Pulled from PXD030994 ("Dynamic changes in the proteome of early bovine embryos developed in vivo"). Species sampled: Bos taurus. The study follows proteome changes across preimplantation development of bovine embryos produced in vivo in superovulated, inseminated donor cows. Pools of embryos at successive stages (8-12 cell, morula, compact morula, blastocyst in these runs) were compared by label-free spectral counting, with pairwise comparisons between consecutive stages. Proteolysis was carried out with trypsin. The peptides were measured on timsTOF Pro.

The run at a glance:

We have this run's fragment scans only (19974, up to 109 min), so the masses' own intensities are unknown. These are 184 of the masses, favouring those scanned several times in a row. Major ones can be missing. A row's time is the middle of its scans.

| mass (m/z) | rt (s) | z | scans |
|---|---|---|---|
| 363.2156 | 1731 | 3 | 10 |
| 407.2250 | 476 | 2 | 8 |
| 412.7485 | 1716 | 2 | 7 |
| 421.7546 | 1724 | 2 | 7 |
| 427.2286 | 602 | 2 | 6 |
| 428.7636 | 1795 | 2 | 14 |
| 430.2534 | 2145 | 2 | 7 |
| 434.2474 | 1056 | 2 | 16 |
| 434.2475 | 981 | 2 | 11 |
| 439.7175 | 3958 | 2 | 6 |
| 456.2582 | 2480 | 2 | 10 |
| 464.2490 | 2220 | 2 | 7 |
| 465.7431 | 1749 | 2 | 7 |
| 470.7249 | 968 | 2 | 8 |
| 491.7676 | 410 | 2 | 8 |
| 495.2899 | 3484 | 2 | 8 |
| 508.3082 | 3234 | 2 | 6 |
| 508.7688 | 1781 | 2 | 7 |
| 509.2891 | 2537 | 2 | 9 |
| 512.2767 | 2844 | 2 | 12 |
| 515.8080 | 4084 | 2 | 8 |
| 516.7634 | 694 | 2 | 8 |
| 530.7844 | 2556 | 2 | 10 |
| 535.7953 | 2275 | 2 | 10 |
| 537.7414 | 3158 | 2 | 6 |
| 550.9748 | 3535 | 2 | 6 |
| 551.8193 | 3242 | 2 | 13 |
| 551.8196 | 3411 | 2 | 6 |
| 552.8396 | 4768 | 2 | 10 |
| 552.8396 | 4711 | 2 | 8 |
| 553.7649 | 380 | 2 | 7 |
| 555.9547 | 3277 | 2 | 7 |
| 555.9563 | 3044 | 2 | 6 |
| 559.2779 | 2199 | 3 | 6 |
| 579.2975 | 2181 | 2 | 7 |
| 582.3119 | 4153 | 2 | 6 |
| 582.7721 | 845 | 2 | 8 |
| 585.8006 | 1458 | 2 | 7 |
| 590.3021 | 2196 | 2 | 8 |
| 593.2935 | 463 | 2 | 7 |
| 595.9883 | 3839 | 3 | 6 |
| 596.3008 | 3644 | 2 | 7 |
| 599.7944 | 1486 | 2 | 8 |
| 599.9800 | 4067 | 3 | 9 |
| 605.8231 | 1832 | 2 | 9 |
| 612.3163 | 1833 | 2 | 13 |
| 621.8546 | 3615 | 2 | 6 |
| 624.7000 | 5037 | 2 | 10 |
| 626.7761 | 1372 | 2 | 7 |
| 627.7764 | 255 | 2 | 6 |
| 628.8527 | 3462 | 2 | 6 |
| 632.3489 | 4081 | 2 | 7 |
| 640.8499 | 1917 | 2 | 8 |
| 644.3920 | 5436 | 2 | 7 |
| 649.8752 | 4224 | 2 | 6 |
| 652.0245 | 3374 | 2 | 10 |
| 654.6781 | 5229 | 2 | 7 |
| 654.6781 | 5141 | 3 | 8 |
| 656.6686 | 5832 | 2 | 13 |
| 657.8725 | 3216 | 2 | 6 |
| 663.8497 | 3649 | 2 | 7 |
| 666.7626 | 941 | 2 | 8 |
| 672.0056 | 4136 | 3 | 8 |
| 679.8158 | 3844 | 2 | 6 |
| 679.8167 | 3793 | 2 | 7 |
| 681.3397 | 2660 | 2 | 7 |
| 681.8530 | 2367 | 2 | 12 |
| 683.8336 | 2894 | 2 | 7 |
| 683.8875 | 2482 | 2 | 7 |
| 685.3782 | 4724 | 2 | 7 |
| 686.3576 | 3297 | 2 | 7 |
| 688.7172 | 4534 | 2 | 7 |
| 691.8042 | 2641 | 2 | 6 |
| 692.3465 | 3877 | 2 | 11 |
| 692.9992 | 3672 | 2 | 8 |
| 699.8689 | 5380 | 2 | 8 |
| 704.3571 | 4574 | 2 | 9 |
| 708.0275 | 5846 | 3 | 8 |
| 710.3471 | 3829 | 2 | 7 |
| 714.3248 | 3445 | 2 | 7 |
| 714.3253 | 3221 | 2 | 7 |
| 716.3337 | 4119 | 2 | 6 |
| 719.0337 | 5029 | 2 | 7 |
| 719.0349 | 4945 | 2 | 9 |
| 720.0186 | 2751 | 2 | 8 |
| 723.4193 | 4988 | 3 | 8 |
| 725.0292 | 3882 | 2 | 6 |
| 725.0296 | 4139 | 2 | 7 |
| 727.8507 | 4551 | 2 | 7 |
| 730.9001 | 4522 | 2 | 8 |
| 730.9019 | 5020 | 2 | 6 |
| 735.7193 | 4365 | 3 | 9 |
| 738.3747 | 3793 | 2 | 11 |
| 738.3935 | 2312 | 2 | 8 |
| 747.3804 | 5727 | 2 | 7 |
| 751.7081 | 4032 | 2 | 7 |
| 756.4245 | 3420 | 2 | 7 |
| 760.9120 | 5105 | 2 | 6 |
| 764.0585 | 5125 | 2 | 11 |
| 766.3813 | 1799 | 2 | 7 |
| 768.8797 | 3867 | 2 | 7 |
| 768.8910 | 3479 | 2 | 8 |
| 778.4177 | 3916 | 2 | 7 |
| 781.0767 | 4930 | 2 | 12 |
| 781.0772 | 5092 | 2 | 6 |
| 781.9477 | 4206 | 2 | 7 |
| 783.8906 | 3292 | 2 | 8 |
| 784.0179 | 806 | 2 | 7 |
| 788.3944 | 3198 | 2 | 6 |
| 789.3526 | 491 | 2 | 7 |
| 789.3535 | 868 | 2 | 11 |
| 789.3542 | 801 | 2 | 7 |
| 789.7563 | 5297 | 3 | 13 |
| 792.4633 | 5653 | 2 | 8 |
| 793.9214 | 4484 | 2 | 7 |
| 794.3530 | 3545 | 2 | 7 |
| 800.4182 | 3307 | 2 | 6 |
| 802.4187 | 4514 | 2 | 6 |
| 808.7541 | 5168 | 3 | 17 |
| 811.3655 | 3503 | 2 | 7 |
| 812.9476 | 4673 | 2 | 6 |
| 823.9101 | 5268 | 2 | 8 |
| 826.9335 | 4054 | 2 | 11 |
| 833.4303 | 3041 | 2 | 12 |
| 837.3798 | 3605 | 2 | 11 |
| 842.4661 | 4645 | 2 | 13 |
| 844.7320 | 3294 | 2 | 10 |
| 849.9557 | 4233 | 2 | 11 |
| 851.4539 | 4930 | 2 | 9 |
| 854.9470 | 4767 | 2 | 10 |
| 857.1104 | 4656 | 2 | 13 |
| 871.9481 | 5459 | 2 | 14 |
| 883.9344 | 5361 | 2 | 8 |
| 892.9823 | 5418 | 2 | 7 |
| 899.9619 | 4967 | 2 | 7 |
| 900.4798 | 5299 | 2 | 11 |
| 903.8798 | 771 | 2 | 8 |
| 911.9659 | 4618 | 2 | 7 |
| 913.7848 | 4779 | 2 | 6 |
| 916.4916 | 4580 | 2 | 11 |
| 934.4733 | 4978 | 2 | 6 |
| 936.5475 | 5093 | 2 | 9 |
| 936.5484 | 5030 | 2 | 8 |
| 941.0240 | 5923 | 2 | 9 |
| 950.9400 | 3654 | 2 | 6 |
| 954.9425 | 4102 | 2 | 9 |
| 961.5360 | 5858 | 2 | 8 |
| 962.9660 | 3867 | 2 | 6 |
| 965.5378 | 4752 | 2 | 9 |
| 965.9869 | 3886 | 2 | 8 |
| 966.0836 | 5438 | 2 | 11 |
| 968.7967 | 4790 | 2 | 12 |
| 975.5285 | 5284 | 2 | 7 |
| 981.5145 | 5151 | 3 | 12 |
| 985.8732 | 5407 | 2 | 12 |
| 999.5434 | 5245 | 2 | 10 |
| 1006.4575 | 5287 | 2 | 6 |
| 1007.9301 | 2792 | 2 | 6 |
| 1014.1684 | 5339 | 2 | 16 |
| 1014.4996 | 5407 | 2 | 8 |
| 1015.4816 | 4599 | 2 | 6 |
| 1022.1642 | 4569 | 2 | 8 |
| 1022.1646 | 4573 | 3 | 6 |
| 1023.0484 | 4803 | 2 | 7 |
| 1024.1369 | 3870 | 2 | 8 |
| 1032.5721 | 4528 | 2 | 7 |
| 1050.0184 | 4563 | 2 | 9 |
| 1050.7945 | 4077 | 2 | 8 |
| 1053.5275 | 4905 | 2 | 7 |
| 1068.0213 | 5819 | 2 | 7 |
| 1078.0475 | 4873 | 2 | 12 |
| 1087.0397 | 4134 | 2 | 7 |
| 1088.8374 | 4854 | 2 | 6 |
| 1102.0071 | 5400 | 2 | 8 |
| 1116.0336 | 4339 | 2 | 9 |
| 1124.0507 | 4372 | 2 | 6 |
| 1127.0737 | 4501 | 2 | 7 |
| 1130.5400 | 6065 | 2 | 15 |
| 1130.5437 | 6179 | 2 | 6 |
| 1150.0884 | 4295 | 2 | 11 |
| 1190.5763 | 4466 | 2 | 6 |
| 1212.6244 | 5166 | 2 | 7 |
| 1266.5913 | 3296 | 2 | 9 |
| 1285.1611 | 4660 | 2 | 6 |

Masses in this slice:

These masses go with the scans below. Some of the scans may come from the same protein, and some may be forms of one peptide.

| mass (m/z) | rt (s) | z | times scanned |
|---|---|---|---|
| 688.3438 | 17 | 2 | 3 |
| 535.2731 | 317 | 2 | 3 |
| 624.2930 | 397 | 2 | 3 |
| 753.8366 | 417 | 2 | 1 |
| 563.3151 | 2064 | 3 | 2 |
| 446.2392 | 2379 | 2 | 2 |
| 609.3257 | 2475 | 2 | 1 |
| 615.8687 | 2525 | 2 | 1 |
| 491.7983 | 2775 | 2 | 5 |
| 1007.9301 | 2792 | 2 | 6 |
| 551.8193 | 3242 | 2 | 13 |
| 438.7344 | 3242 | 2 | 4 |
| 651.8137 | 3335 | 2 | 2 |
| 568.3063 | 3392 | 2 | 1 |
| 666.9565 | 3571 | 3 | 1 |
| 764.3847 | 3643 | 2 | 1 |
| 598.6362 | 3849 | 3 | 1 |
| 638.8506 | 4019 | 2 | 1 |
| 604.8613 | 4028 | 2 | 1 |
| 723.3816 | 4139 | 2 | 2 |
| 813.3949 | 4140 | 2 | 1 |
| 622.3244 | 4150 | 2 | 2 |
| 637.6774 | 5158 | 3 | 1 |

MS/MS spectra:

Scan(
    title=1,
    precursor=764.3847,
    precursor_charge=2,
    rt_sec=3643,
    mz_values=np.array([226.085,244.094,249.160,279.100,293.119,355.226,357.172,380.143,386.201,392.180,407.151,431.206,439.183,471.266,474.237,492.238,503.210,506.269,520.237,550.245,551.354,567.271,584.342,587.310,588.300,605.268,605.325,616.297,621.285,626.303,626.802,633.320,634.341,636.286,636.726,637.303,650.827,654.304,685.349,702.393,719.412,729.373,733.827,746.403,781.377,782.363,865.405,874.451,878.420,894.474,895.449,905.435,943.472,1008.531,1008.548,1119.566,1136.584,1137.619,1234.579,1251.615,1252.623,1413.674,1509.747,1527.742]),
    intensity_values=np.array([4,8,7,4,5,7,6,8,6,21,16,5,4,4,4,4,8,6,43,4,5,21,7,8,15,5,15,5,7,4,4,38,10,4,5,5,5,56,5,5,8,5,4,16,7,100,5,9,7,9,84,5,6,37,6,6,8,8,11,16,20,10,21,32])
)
Ranking: {"LYDQLLQSYQQ(deam)K": "65%", "LYDQLLQSYQ(deam)QK": "35%"}
The fragments leave the site open.
Fragment annotation for the first candidate: 249.16 a2 | 357.17 internal DQL | 386.20 y3-H2O | 392.18 b3 | 407.15 internal YDQ | 503.21 b4-NH3 | 520.24 b4 | 550.25 y4-NH3 | 567.27 y4 | 605.33 a5 | 616.30 b5-NH3 | 626.30 y10++ | 626.80 y10++ isotope | 633.32 b5 | 654.30 y5 | 729.37 b6-NH3 | 746.40 b6 | 782.36 y6 | 874.45 b7 | 878.42 y7-NH3 | 895.45 y7 | 943.47 b8-H2O | 1008.53 y8 | 1119.57 y9-NH3 | 1136.58 y9 | 1234.58 y10-NH3 | 1251.62 y10 | 1252.62 b10

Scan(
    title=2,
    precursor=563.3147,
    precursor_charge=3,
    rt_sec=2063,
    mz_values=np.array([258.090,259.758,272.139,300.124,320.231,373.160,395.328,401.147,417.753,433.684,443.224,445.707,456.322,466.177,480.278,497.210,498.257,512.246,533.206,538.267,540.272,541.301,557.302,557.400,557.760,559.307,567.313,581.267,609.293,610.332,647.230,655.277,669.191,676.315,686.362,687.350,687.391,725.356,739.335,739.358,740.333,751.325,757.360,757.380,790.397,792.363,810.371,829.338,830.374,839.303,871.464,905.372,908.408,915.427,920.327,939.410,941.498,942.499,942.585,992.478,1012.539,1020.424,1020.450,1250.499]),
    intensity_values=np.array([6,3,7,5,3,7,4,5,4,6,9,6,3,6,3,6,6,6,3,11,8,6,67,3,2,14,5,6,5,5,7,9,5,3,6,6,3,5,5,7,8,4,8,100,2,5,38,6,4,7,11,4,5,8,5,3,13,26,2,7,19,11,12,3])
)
Ranking: no reliable match

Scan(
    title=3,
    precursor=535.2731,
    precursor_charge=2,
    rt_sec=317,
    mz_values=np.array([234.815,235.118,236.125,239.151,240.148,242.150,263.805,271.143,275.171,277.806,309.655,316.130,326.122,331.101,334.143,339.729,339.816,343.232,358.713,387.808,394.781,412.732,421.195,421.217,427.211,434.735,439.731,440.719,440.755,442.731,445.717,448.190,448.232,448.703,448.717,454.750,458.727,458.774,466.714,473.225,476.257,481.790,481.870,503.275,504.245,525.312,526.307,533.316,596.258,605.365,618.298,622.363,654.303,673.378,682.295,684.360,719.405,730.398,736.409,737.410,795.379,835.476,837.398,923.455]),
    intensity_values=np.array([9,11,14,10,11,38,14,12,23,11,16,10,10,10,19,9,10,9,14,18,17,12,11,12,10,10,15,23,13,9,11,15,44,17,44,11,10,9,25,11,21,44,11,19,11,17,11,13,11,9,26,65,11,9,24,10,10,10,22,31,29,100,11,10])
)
Ranking: {"SM(ox)VNPHIQK": "99%"}
Fragment annotation: 275.17 y2 | 316.13 b3-H2O | 334.14 b3 | 448.19 b4 | 448.23 internal VNPH | 476.26 internal PHIQ | 503.28 p-CH4SO++ | 525.31 y4 | 618.30 b6-CH4SO | 622.36 y5 | 654.30 a6 | 682.30 b6 | 736.41 y6 | 795.38 b7 | 835.48 y7

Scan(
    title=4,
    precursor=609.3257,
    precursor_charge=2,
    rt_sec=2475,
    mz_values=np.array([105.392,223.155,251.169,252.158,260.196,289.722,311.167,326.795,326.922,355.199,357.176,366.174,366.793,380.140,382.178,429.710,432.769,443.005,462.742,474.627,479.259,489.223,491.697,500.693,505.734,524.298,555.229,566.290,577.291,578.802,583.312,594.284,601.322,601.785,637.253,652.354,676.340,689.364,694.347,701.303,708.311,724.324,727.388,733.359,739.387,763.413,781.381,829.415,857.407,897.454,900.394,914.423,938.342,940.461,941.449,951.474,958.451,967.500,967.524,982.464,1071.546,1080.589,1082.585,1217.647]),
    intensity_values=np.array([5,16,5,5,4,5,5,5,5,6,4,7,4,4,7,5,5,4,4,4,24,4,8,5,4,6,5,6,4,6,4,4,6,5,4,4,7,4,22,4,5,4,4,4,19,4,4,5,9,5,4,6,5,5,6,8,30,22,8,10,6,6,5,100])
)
Ranking: {"HLDISQYTIK": "99%"}
Fragment annotation: 223.16 a2 | 260.20 y2 | 366.17 b3 | 479.26 b4 | 524.30 y4 | 566.29 b5 | 652.35 y5 | 676.34 b6-H2O | 694.35 b6 | 739.39 y6 | 829.42 a7 | 857.41 b7 | 940.46 b8-H2O | 941.45 b8-NH3 | 958.45 b8 | 967.50 y8 | 1071.55 b9 | 1080.59 y9 | 1217.65 p

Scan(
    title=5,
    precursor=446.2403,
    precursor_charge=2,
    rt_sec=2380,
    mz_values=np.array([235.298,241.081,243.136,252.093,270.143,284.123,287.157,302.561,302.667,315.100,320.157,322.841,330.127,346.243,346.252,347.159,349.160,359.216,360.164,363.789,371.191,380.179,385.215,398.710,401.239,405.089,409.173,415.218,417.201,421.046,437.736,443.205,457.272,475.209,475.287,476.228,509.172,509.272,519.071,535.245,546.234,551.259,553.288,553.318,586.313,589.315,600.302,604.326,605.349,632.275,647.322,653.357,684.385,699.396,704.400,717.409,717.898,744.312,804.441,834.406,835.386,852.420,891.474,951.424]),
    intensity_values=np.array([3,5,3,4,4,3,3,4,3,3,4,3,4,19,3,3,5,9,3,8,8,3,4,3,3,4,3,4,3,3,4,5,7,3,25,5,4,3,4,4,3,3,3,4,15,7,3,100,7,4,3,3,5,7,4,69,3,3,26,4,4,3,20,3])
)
Ranking: {"SSLEEAKK": "99%"}
Fragment annotation: 270.14 b3-H2O | 302.67 y5++ | 330.13 internal EEA | 346.24 y3 | 417.20 b4 | 457.27 y4-H2O | 475.29 y4 | 546.23 b5 | 586.31 y5-H2O | 604.33 y5 | 699.40 y6-H2O | 717.41 y6 | 804.44 y7 | 891.47 p

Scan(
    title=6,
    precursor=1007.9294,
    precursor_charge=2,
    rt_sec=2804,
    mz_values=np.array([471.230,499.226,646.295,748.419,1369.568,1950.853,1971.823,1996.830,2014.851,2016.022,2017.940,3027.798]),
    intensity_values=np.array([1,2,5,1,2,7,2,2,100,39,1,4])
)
Ranking: {"TPYHFPTM(ox)EFTENNDR": "60%", "something unlisted": "40%"}
Fragment annotation: 499.23 b4 | 646.30 b5 | 1369.57 y11 | 2014.85 p

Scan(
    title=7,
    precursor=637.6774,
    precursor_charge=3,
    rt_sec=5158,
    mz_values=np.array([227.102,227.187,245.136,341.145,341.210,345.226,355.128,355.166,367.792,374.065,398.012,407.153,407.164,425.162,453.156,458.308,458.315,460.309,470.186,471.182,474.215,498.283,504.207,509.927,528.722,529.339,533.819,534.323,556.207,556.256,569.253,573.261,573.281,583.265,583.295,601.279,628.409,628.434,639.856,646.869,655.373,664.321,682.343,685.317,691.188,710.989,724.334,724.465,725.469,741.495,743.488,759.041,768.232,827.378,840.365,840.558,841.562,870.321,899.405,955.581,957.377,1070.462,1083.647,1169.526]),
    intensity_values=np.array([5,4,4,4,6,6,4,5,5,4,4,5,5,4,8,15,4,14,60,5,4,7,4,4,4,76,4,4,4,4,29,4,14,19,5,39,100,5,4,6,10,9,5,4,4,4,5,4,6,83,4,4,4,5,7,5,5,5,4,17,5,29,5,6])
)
Ranking: {"LSEN(deam)GVPEQDVLVAIGLR at M+1": "90%"}
Fragment annotation: 227.10 internal PE | 345.23 y3 | 458.31 y4 | 470.19 internal PEQD | 529.34 y5 | 533.82 y10-NH3++ | 534.32 y10-NH3++ isotope | 569.25 internal PEQDV | 573.28 a6 | 583.27 b6-H2O | 601.28 b6 | 628.41 y6 | 646.87 y12-NH3++ | 655.37 y12++ | 724.47 y7-NH3 | 725.47 y7-NH3 isotope | 741.50 y7 | 827.38 b8 | 840.56 y8 | 841.56 y8 isotope | 955.58 y9 | 1070.46 b10 | 1083.65 y10 | 1169.53 b11

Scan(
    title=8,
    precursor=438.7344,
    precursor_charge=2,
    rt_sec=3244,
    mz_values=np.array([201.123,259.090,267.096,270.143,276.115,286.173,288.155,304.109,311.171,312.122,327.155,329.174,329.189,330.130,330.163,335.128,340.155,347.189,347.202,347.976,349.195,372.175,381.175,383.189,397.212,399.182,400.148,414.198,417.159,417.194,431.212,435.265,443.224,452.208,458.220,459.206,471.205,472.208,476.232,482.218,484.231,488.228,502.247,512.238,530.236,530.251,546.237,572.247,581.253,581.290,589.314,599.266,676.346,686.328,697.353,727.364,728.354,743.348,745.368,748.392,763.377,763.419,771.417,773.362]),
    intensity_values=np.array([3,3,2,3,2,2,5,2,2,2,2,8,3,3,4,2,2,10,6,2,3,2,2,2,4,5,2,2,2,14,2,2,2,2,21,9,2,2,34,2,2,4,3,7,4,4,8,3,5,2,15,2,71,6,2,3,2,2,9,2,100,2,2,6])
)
Ranking: {"LSSLEEAK": "99%"}
Fragment annotation: 201.12 b2 | 259.09 internal EE | 270.14 b3-H2O | 288.16 b3 | 330.16 y3-NH3 | 347.19 y3 | 372.18 internal LEE | 417.19 internal SSLE | 458.22 y4-H2O | 459.21 y4-NH3 | 476.23 y4 | 589.31 y5 | 676.35 y6 | 745.37 y7-H2O | 763.38 y7

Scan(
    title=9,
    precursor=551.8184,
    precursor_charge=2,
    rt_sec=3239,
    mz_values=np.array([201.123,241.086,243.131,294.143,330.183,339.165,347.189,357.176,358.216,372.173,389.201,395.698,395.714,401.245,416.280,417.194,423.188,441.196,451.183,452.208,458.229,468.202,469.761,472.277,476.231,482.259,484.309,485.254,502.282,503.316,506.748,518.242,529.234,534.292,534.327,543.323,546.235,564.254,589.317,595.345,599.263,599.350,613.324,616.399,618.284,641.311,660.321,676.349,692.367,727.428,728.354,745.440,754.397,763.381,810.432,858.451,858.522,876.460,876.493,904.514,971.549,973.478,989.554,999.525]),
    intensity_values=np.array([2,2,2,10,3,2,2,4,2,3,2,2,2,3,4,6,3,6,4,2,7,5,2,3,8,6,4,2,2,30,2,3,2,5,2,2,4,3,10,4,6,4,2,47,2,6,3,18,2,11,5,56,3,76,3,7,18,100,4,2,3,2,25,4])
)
Relative to scan 8, this peptide measures about 226.17 Da heavier. Shared peaks include that scan's y3, y4, y5, y6 and y7.
Ranking: {"LLLSSLEEAK": "99%"}
Fragment annotation: 201.12 y2-NH3 | 243.13 internal LE | 347.19 y3 | 372.17 internal LEE | 417.19 internal SSLE | 458.23 y4-H2O | 476.23 y4 | 589.32 y5 | 676.35 y6 | 763.38 y7 | 858.45 y8-H2O | 876.46 y8 | 971.55 y9-H2O | 989.55 y9

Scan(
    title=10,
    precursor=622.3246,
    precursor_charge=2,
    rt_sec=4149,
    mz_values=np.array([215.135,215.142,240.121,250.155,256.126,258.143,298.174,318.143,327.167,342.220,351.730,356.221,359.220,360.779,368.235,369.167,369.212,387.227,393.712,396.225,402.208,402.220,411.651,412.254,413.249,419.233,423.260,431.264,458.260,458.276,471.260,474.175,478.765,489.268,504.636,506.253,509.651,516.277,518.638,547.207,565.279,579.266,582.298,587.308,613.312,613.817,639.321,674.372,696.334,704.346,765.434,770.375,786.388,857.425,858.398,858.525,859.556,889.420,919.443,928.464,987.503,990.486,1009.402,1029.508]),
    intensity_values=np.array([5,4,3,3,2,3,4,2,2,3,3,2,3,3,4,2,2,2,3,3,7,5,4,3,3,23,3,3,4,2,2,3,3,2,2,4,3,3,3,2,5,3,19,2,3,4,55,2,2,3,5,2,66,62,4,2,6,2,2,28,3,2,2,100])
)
Ranking: {"TITAAFGYPFR": "99%"}
Fragment annotation: 215.14 b2 | 298.17 b3-H2O | 318.14 internal GYP | 369.21 b4-H2O | 387.23 b4 | 402.21 y3-NH3 | 419.23 y3 | 458.26 b5 | 506.25 y9-H2O++ | 565.28 y4-NH3 | 582.30 y4 | 587.31 b6-H2O | 613.31 p-H2O++ | 613.82 p-NH3++ | 639.32 y5 | 786.39 y6 | 857.43 y7 | 928.46 y8 | 1029.51 y9

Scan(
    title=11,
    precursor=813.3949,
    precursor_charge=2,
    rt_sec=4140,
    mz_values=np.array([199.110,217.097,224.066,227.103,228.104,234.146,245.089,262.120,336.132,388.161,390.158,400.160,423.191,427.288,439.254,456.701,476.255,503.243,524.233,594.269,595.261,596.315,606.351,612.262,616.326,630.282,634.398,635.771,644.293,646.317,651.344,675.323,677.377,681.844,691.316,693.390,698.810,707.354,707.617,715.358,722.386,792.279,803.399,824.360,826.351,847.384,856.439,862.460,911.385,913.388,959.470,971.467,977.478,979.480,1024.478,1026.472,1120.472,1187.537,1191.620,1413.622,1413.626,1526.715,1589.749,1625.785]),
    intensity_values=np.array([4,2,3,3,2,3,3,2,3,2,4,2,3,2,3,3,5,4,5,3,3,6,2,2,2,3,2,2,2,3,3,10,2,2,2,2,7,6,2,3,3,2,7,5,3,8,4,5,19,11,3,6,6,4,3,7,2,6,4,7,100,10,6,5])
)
Ranking: {"VLPEYLSNWTM(ox)EK": "99%"}
Fragment annotation: 227.10 internal PE | 388.16 internal SNW | 423.19 y3 | 439.25 b4 | 524.23 y4 | 594.27 y9++ | 646.32 y5-CH4SO | 698.81 y11-NH3++ | 824.36 y6 | 911.39 y7 | 1024.48 y8 | 1187.54 y9 | 1413.63 y11 | 1526.72 y12 | 1625.79 p

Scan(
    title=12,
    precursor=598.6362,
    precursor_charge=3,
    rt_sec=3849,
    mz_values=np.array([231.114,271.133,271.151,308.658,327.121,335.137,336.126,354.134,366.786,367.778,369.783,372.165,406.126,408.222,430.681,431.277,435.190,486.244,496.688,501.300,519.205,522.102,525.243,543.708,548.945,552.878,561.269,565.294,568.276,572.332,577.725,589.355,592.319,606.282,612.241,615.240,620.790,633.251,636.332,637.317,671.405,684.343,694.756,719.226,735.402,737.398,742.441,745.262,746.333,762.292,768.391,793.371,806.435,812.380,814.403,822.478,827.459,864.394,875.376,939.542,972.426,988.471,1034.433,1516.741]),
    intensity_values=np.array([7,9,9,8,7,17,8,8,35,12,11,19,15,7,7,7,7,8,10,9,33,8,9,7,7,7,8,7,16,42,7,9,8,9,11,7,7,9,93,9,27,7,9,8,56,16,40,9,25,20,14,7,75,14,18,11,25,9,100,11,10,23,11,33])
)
Ranking: {"LEEM(ox)INELAVAM(ox)TAVK": "90%"}
Fragment annotation: 406.13 internal EEM(ox) | 501.30 y5-CH4SO | 519.21 b4 | 565.29 y5 | 572.33 y6-CH4SO | 636.33 y6 | 671.41 y7-CH4SO | 735.40 y7 | 742.44 y8-CH4SO | 746.33 b6 | 806.44 y8 | 875.38 b7 | 988.47 b8

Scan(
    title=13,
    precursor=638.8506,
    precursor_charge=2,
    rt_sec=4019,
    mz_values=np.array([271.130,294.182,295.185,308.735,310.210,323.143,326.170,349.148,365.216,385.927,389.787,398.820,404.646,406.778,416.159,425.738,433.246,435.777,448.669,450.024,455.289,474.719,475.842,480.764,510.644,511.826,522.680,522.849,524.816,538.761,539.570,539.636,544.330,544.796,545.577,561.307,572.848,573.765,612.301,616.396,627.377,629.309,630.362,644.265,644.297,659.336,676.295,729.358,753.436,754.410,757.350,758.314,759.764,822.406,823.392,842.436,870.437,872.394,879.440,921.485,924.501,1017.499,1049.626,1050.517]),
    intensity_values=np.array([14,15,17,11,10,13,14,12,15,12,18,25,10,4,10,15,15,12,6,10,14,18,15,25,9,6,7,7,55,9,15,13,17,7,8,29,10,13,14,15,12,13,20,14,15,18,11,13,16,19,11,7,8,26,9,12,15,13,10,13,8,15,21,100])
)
Ranking: {"LLEVYDHLFK": "99%"}
Fragment annotation: 294.18 y2 | 416.16 internal YDH | 455.29 b4 | 544.33 y4 | 822.41 y6 | 870.44 b7 | 921.49 y7 | 1050.52 y8

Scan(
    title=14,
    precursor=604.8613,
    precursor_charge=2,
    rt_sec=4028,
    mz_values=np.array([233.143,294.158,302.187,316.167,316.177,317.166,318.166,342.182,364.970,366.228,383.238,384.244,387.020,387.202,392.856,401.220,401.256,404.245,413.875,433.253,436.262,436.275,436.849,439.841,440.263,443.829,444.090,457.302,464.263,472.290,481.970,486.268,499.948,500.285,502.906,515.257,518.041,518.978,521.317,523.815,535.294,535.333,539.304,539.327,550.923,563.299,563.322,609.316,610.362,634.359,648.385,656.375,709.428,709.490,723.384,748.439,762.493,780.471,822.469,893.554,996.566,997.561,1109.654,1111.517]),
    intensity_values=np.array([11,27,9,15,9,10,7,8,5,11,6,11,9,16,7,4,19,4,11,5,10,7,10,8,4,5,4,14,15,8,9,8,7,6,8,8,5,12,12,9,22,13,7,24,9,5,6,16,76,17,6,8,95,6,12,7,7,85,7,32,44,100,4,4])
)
Ranking: {"VLCLAVAVGHVK": "99%"}
Fragment annotation: 316.17 b3 | 383.24 y3 | 387.20 internal CLAV | 401.22 internal LCLA | 440.26 y4 | 472.29 a5 | 500.29 b5 | 539.33 y5 | 610.36 y6 | 709.43 y7 | 780.47 y8 | 893.55 y9 | 996.57 y10 | 1109.65 y11

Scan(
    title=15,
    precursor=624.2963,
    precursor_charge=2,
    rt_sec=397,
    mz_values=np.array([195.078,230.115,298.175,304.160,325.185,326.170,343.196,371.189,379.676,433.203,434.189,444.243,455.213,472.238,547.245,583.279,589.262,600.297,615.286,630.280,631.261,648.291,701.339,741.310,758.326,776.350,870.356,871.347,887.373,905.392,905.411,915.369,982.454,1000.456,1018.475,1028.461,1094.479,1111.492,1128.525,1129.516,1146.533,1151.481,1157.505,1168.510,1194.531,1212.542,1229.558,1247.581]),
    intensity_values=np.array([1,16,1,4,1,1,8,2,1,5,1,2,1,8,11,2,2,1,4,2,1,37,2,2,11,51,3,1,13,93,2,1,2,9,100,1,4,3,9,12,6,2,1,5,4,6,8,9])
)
Ranking: {"TQIEQTNEER": "99%"}
Fragment annotation: 230.12 b2 | 304.16 y2 | 325.19 b3-H2O | 326.17 b3-NH3 | 343.20 b3 | 371.19 internal QIE | 379.68 y6-H2O++ | 433.20 y3 | 444.24 a4 | 455.21 b4-NH3 | 472.24 b4 | 547.25 y4 | 600.30 b5 | 615.29 p-H2O++ | 630.28 y5-H2O | 631.26 y5-NH3 | 648.29 y5 | 701.34 b6 | 776.35 y6 | 887.37 y7-H2O | 905.39 y7 | 1000.46 y8-H2O | 1018.48 y8 | 1128.53 y9-H2O | 1129.52 y9-NH3 | 1146.53 y9 | 1247.58 p

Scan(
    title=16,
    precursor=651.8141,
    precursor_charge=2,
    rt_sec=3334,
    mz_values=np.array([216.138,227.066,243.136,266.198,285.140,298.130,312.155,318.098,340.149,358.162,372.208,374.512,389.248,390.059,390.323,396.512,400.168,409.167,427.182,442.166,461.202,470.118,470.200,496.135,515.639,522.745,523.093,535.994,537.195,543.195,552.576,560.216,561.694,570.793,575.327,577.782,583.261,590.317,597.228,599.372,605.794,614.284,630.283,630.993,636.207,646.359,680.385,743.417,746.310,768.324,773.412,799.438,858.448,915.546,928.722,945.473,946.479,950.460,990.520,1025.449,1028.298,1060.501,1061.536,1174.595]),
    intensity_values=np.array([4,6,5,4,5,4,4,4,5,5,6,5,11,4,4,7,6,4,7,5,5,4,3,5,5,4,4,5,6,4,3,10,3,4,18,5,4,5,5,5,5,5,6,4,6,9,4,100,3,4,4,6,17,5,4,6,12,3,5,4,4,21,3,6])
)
Ranking: {"ELDSDPAWTLR": "99%"}
Fragment annotation: 243.14 b2 | 340.15 b3-H2O | 358.16 b3 | 372.21 y6++ | 389.25 y3 | 427.18 b4-H2O | 470.20 internal DPAW | 560.22 b5 | 575.33 y4 | 646.36 y5 | 743.42 y6 | 858.45 y7 | 945.47 y8 | 1060.50 y9

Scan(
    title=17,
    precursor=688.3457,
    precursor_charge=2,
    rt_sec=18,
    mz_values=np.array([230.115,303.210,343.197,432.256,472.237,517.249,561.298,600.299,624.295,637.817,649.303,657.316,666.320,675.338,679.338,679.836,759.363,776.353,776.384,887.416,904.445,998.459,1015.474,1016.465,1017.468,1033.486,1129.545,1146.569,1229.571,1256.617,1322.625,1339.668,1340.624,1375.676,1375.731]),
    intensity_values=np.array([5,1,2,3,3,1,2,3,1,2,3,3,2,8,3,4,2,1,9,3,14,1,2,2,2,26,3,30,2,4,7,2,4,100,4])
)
Relative to scan 15, the neutral mass is about 128.10 Da heavier. Recurring here: that scan's b2, b3, b4 and b5. Moved by the same mass: that scan's y2 to 432.26 (y3 here), y3 to 561.30 (y4 here), y4 to 675.34 (y5 here), y5 to 776.38 (y6 here), y6 to 904.45 (y7 here).
Ranking: {"TQIEQTNEERK": "99%"}
Fragment annotation: 230.12 b2 | 303.21 y2 | 343.20 b3 | 432.26 y3 | 472.24 b4 | 517.25 y8++ | 561.30 y4 | 600.30 b5 | 637.82 y10++ | 675.34 y5 | 679.34 p-H2O++ | 679.84 p-NH3++ | 759.36 y6-NH3 | 776.38 y6 | 887.42 y7-NH3 | 904.45 y7 | 1015.47 y8-H2O | 1016.47 y8-NH3 | 1017.47 y8-NH3 isotope | 1033.49 y8 | 1129.55 y9-NH3 | 1146.57 y9 | 1229.57 b10 | 1256.62 y10-H2O | 1375.68 p

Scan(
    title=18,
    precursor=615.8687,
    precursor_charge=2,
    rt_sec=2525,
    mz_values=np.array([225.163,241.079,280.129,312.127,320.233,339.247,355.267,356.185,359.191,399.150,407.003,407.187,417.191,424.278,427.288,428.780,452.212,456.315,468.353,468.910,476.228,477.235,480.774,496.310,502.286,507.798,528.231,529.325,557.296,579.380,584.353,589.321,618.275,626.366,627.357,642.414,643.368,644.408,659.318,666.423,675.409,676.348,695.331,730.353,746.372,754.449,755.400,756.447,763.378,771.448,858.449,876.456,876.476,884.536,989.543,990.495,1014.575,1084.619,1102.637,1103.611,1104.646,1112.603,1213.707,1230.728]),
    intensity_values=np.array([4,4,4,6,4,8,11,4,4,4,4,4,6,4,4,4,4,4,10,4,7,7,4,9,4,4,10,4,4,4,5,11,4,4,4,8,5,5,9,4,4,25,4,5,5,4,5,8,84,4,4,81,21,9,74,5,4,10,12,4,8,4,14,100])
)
Against scan 9, the neutral mass is about 128.10 Da heavier. Shared peaks include that scan's y4, y5, y6, y7, y8 and y9.
Ranking: {"KLLLSSLEEAK": "99%"}
Fragment annotation: 225.16 b2-NH3 | 355.27 b3 | 427.29 internal LLLS | 468.35 b4 | 476.23 y4 | 589.32 y5 | 642.41 b6 | 659.32 y6-NH3 | 676.35 y6 | 763.38 y7 | 858.45 y8-H2O | 876.48 y8 | 884.54 b8 | 989.54 y9 | 1084.62 b10 | 1102.64 y10 | 1230.73 p

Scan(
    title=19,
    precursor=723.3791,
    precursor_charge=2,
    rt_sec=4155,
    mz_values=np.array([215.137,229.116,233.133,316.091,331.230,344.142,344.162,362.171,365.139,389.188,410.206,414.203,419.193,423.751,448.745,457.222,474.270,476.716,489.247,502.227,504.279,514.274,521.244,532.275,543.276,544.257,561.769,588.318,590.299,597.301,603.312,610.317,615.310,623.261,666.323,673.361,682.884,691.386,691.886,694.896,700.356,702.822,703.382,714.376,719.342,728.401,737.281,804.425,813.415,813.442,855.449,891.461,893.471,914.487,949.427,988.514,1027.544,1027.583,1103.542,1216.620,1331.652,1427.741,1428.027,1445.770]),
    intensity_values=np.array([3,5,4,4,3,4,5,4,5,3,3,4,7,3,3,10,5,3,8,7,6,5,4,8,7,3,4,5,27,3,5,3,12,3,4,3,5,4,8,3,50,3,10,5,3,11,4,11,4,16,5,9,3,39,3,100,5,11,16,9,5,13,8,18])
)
Ranking: {"LSAM(ox)LTLPEDLAR": "95%"}
Fragment annotation: 344.16 internal M(ox)LT-H2O | 362.17 internal M(ox)LT | 419.19 b4 | 448.75 y8-H2O++ | 474.27 y4 | 504.28 a5 | 514.27 b5-H2O | 532.28 b5 | 603.31 y5 | 615.31 b6-H2O | 691.39 p-CH4SO++ | 700.36 y6 | 714.38 p-H2O++ | 728.40 b7-H2O | 813.44 y7 | 914.49 y8 | 1027.58 y9
Probably mixed in: LDIDPSTITWQR, 2+, precursor 722.87. Ions: 229.12 b2 | 590.30 y4 | 703.38 y5 | 891.46 y7 | 988.51 y8 | 1103.54 y9 | 1216.62 y10 | 1331.65 y11

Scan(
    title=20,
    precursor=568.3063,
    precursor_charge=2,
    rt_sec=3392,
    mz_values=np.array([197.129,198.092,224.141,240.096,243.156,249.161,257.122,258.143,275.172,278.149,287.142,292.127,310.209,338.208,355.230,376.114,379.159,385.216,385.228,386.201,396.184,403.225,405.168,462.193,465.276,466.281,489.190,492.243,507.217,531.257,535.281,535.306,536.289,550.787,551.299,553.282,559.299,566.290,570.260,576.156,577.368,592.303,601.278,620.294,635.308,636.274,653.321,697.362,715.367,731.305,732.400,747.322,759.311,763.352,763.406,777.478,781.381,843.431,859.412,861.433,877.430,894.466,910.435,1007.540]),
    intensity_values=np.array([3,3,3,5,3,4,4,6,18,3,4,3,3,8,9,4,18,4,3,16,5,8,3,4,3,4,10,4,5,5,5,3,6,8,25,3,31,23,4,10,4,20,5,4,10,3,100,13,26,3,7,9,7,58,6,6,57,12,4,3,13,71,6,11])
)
Ranking: {"QLLQSYQQK": "99%"}
Fragment annotation: 224.14 b2-H2O | 257.12 internal QQ | 258.14 y2-NH3 | 275.17 y2 | 292.13 internal YQ | 338.21 b3-NH3 | 355.23 b3 | 379.16 internal QSY | 385.22 y3-H2O | 386.20 y3-NH3 | 403.23 y3 | 465.28 b4-H2O | 492.24 internal LQSY | 507.22 internal QSYQ | 559.30 p-H2O++ | 566.29 y4 | 635.31 y5-H2O | 653.32 y5 | 715.37 b6-H2O | 781.38 y6 | 843.43 b7-H2O | 861.43 b7 | 877.43 y7-NH3 | 894.47 y7 | 1007.54 y8

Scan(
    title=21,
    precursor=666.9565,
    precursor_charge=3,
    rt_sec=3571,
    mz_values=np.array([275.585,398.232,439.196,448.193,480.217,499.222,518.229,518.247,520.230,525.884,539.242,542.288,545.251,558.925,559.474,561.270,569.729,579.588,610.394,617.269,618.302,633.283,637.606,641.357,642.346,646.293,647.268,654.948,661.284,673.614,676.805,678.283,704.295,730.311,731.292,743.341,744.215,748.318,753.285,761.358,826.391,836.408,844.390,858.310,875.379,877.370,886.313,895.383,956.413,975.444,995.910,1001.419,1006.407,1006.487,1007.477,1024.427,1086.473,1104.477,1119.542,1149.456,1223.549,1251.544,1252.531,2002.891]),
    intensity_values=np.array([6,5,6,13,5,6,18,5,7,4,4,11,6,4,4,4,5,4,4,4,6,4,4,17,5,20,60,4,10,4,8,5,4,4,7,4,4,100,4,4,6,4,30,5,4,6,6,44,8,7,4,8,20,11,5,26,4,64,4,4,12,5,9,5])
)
Ranking: {"TPYHFPTMEFTENNDR": "99%"}
Fragment annotation: 439.20 y7-H2O++ | 448.19 y7++ | 499.22 b4 | 518.23 y4 | 569.73 y9-NH3++ | 617.27 b10-H2O++ | 618.30 a5 | 646.29 b5 | 647.27 y5 | 661.28 p-NH3+++ | 676.81 b11++ | 730.31 y6-H2O | 731.29 y6-NH3 | 743.34 b6 | 748.32 y6 | 826.39 b7-H2O | 844.39 b7 | 877.37 y7-H2O | 895.38 y7 | 975.44 b8 | 1006.41 y8-H2O | 1024.43 y8 | 1086.47 b9-H2O | 1104.48 b9 | 1223.55 a10 | 1251.54 b10

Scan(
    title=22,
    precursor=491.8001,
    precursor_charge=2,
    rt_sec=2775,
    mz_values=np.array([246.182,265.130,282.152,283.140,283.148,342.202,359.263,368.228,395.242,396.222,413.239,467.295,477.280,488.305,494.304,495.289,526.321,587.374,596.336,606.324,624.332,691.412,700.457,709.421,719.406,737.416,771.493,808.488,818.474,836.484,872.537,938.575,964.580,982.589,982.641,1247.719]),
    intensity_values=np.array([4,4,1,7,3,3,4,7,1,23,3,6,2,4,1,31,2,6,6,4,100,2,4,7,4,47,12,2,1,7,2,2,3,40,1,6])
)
Ranking: no confident match

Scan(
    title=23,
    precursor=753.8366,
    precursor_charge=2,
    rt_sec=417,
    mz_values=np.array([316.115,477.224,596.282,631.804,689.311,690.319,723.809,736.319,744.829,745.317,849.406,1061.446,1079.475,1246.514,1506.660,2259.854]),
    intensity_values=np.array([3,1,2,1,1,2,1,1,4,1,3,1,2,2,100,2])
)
Ranking: {"EDALNDTRDSENK": "99%"}
Fragment annotation: 316.12 b3 | 477.22 y4 | 596.28 y10++ | 631.80 y11++ | 689.31 y12++ | 744.83 p-H2O++ | 745.32 p-NH3++ | 849.41 y7 | 1061.45 y9-NH3 | 1246.51 b11 | 1506.66 p

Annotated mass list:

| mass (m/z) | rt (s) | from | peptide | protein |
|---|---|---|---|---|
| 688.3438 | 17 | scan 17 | TQIEQTNEERK | CLU |
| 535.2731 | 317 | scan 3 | SM(ox)VNPHIQK | CISD1 |
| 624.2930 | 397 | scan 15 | TQIEQTNEER | CLU |
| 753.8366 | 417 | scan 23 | EDALNDTRDSENK | CLU |
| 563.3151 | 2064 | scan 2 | not assigned | - |
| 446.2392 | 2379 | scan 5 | SSLEEAKK | CLU |
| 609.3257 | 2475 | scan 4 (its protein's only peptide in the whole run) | HLDISQYTIK | PROM2 (rests on one peptide) |
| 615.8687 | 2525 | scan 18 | KLLLSSLEEAK | CLU |
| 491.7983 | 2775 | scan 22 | not assigned | - |
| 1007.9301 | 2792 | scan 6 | TPYHFPTM(ox)EFTENNDR (uncertain) | CLU, if the peptide is right |
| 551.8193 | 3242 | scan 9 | LLLSSLEEAK | CLU |
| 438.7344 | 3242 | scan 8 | LSSLEEAK | CLU |
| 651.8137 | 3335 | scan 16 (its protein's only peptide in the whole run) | ELDSDPAWTLR | UTF1 (rests on one peptide) |
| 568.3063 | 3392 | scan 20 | QLLQSYQQK | CLU |
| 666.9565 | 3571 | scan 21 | TPYHFPTMEFTENNDR | CLU |
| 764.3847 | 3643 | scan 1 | LYDQLLQSYQQ(deam)K (site uncertain) | CLU |
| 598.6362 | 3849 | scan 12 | LEEM(ox)INELAVAM(ox)TAVK | TMED2 |
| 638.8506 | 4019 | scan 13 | LLEVYDHLFK | NUP155 |
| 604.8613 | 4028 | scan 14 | VLCLAVAVGHVK | RPL10A |
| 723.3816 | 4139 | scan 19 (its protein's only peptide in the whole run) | LSAM(ox)LTLPEDLAR | PDP2 (rests on one peptide) |
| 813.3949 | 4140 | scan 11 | VLPEYLSNWTM(ox)EK | AIFM1 |
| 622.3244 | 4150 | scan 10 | TITAAFGYPFR | SYPL1 |
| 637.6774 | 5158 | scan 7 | LSEN(deam)GVPEQDVLVAIGLR at M+1 | HAPLN3 |

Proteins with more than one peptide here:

- Scans 1, 5, 8, 9, 15, 17, 18, 20, 21 and 23: 10 peptides of Clusterin (CLU, P17697). These scans cover residues 52-73, 76-88, 259-274 and 332-343 of its 439 residues. Scan 6 may belong here too.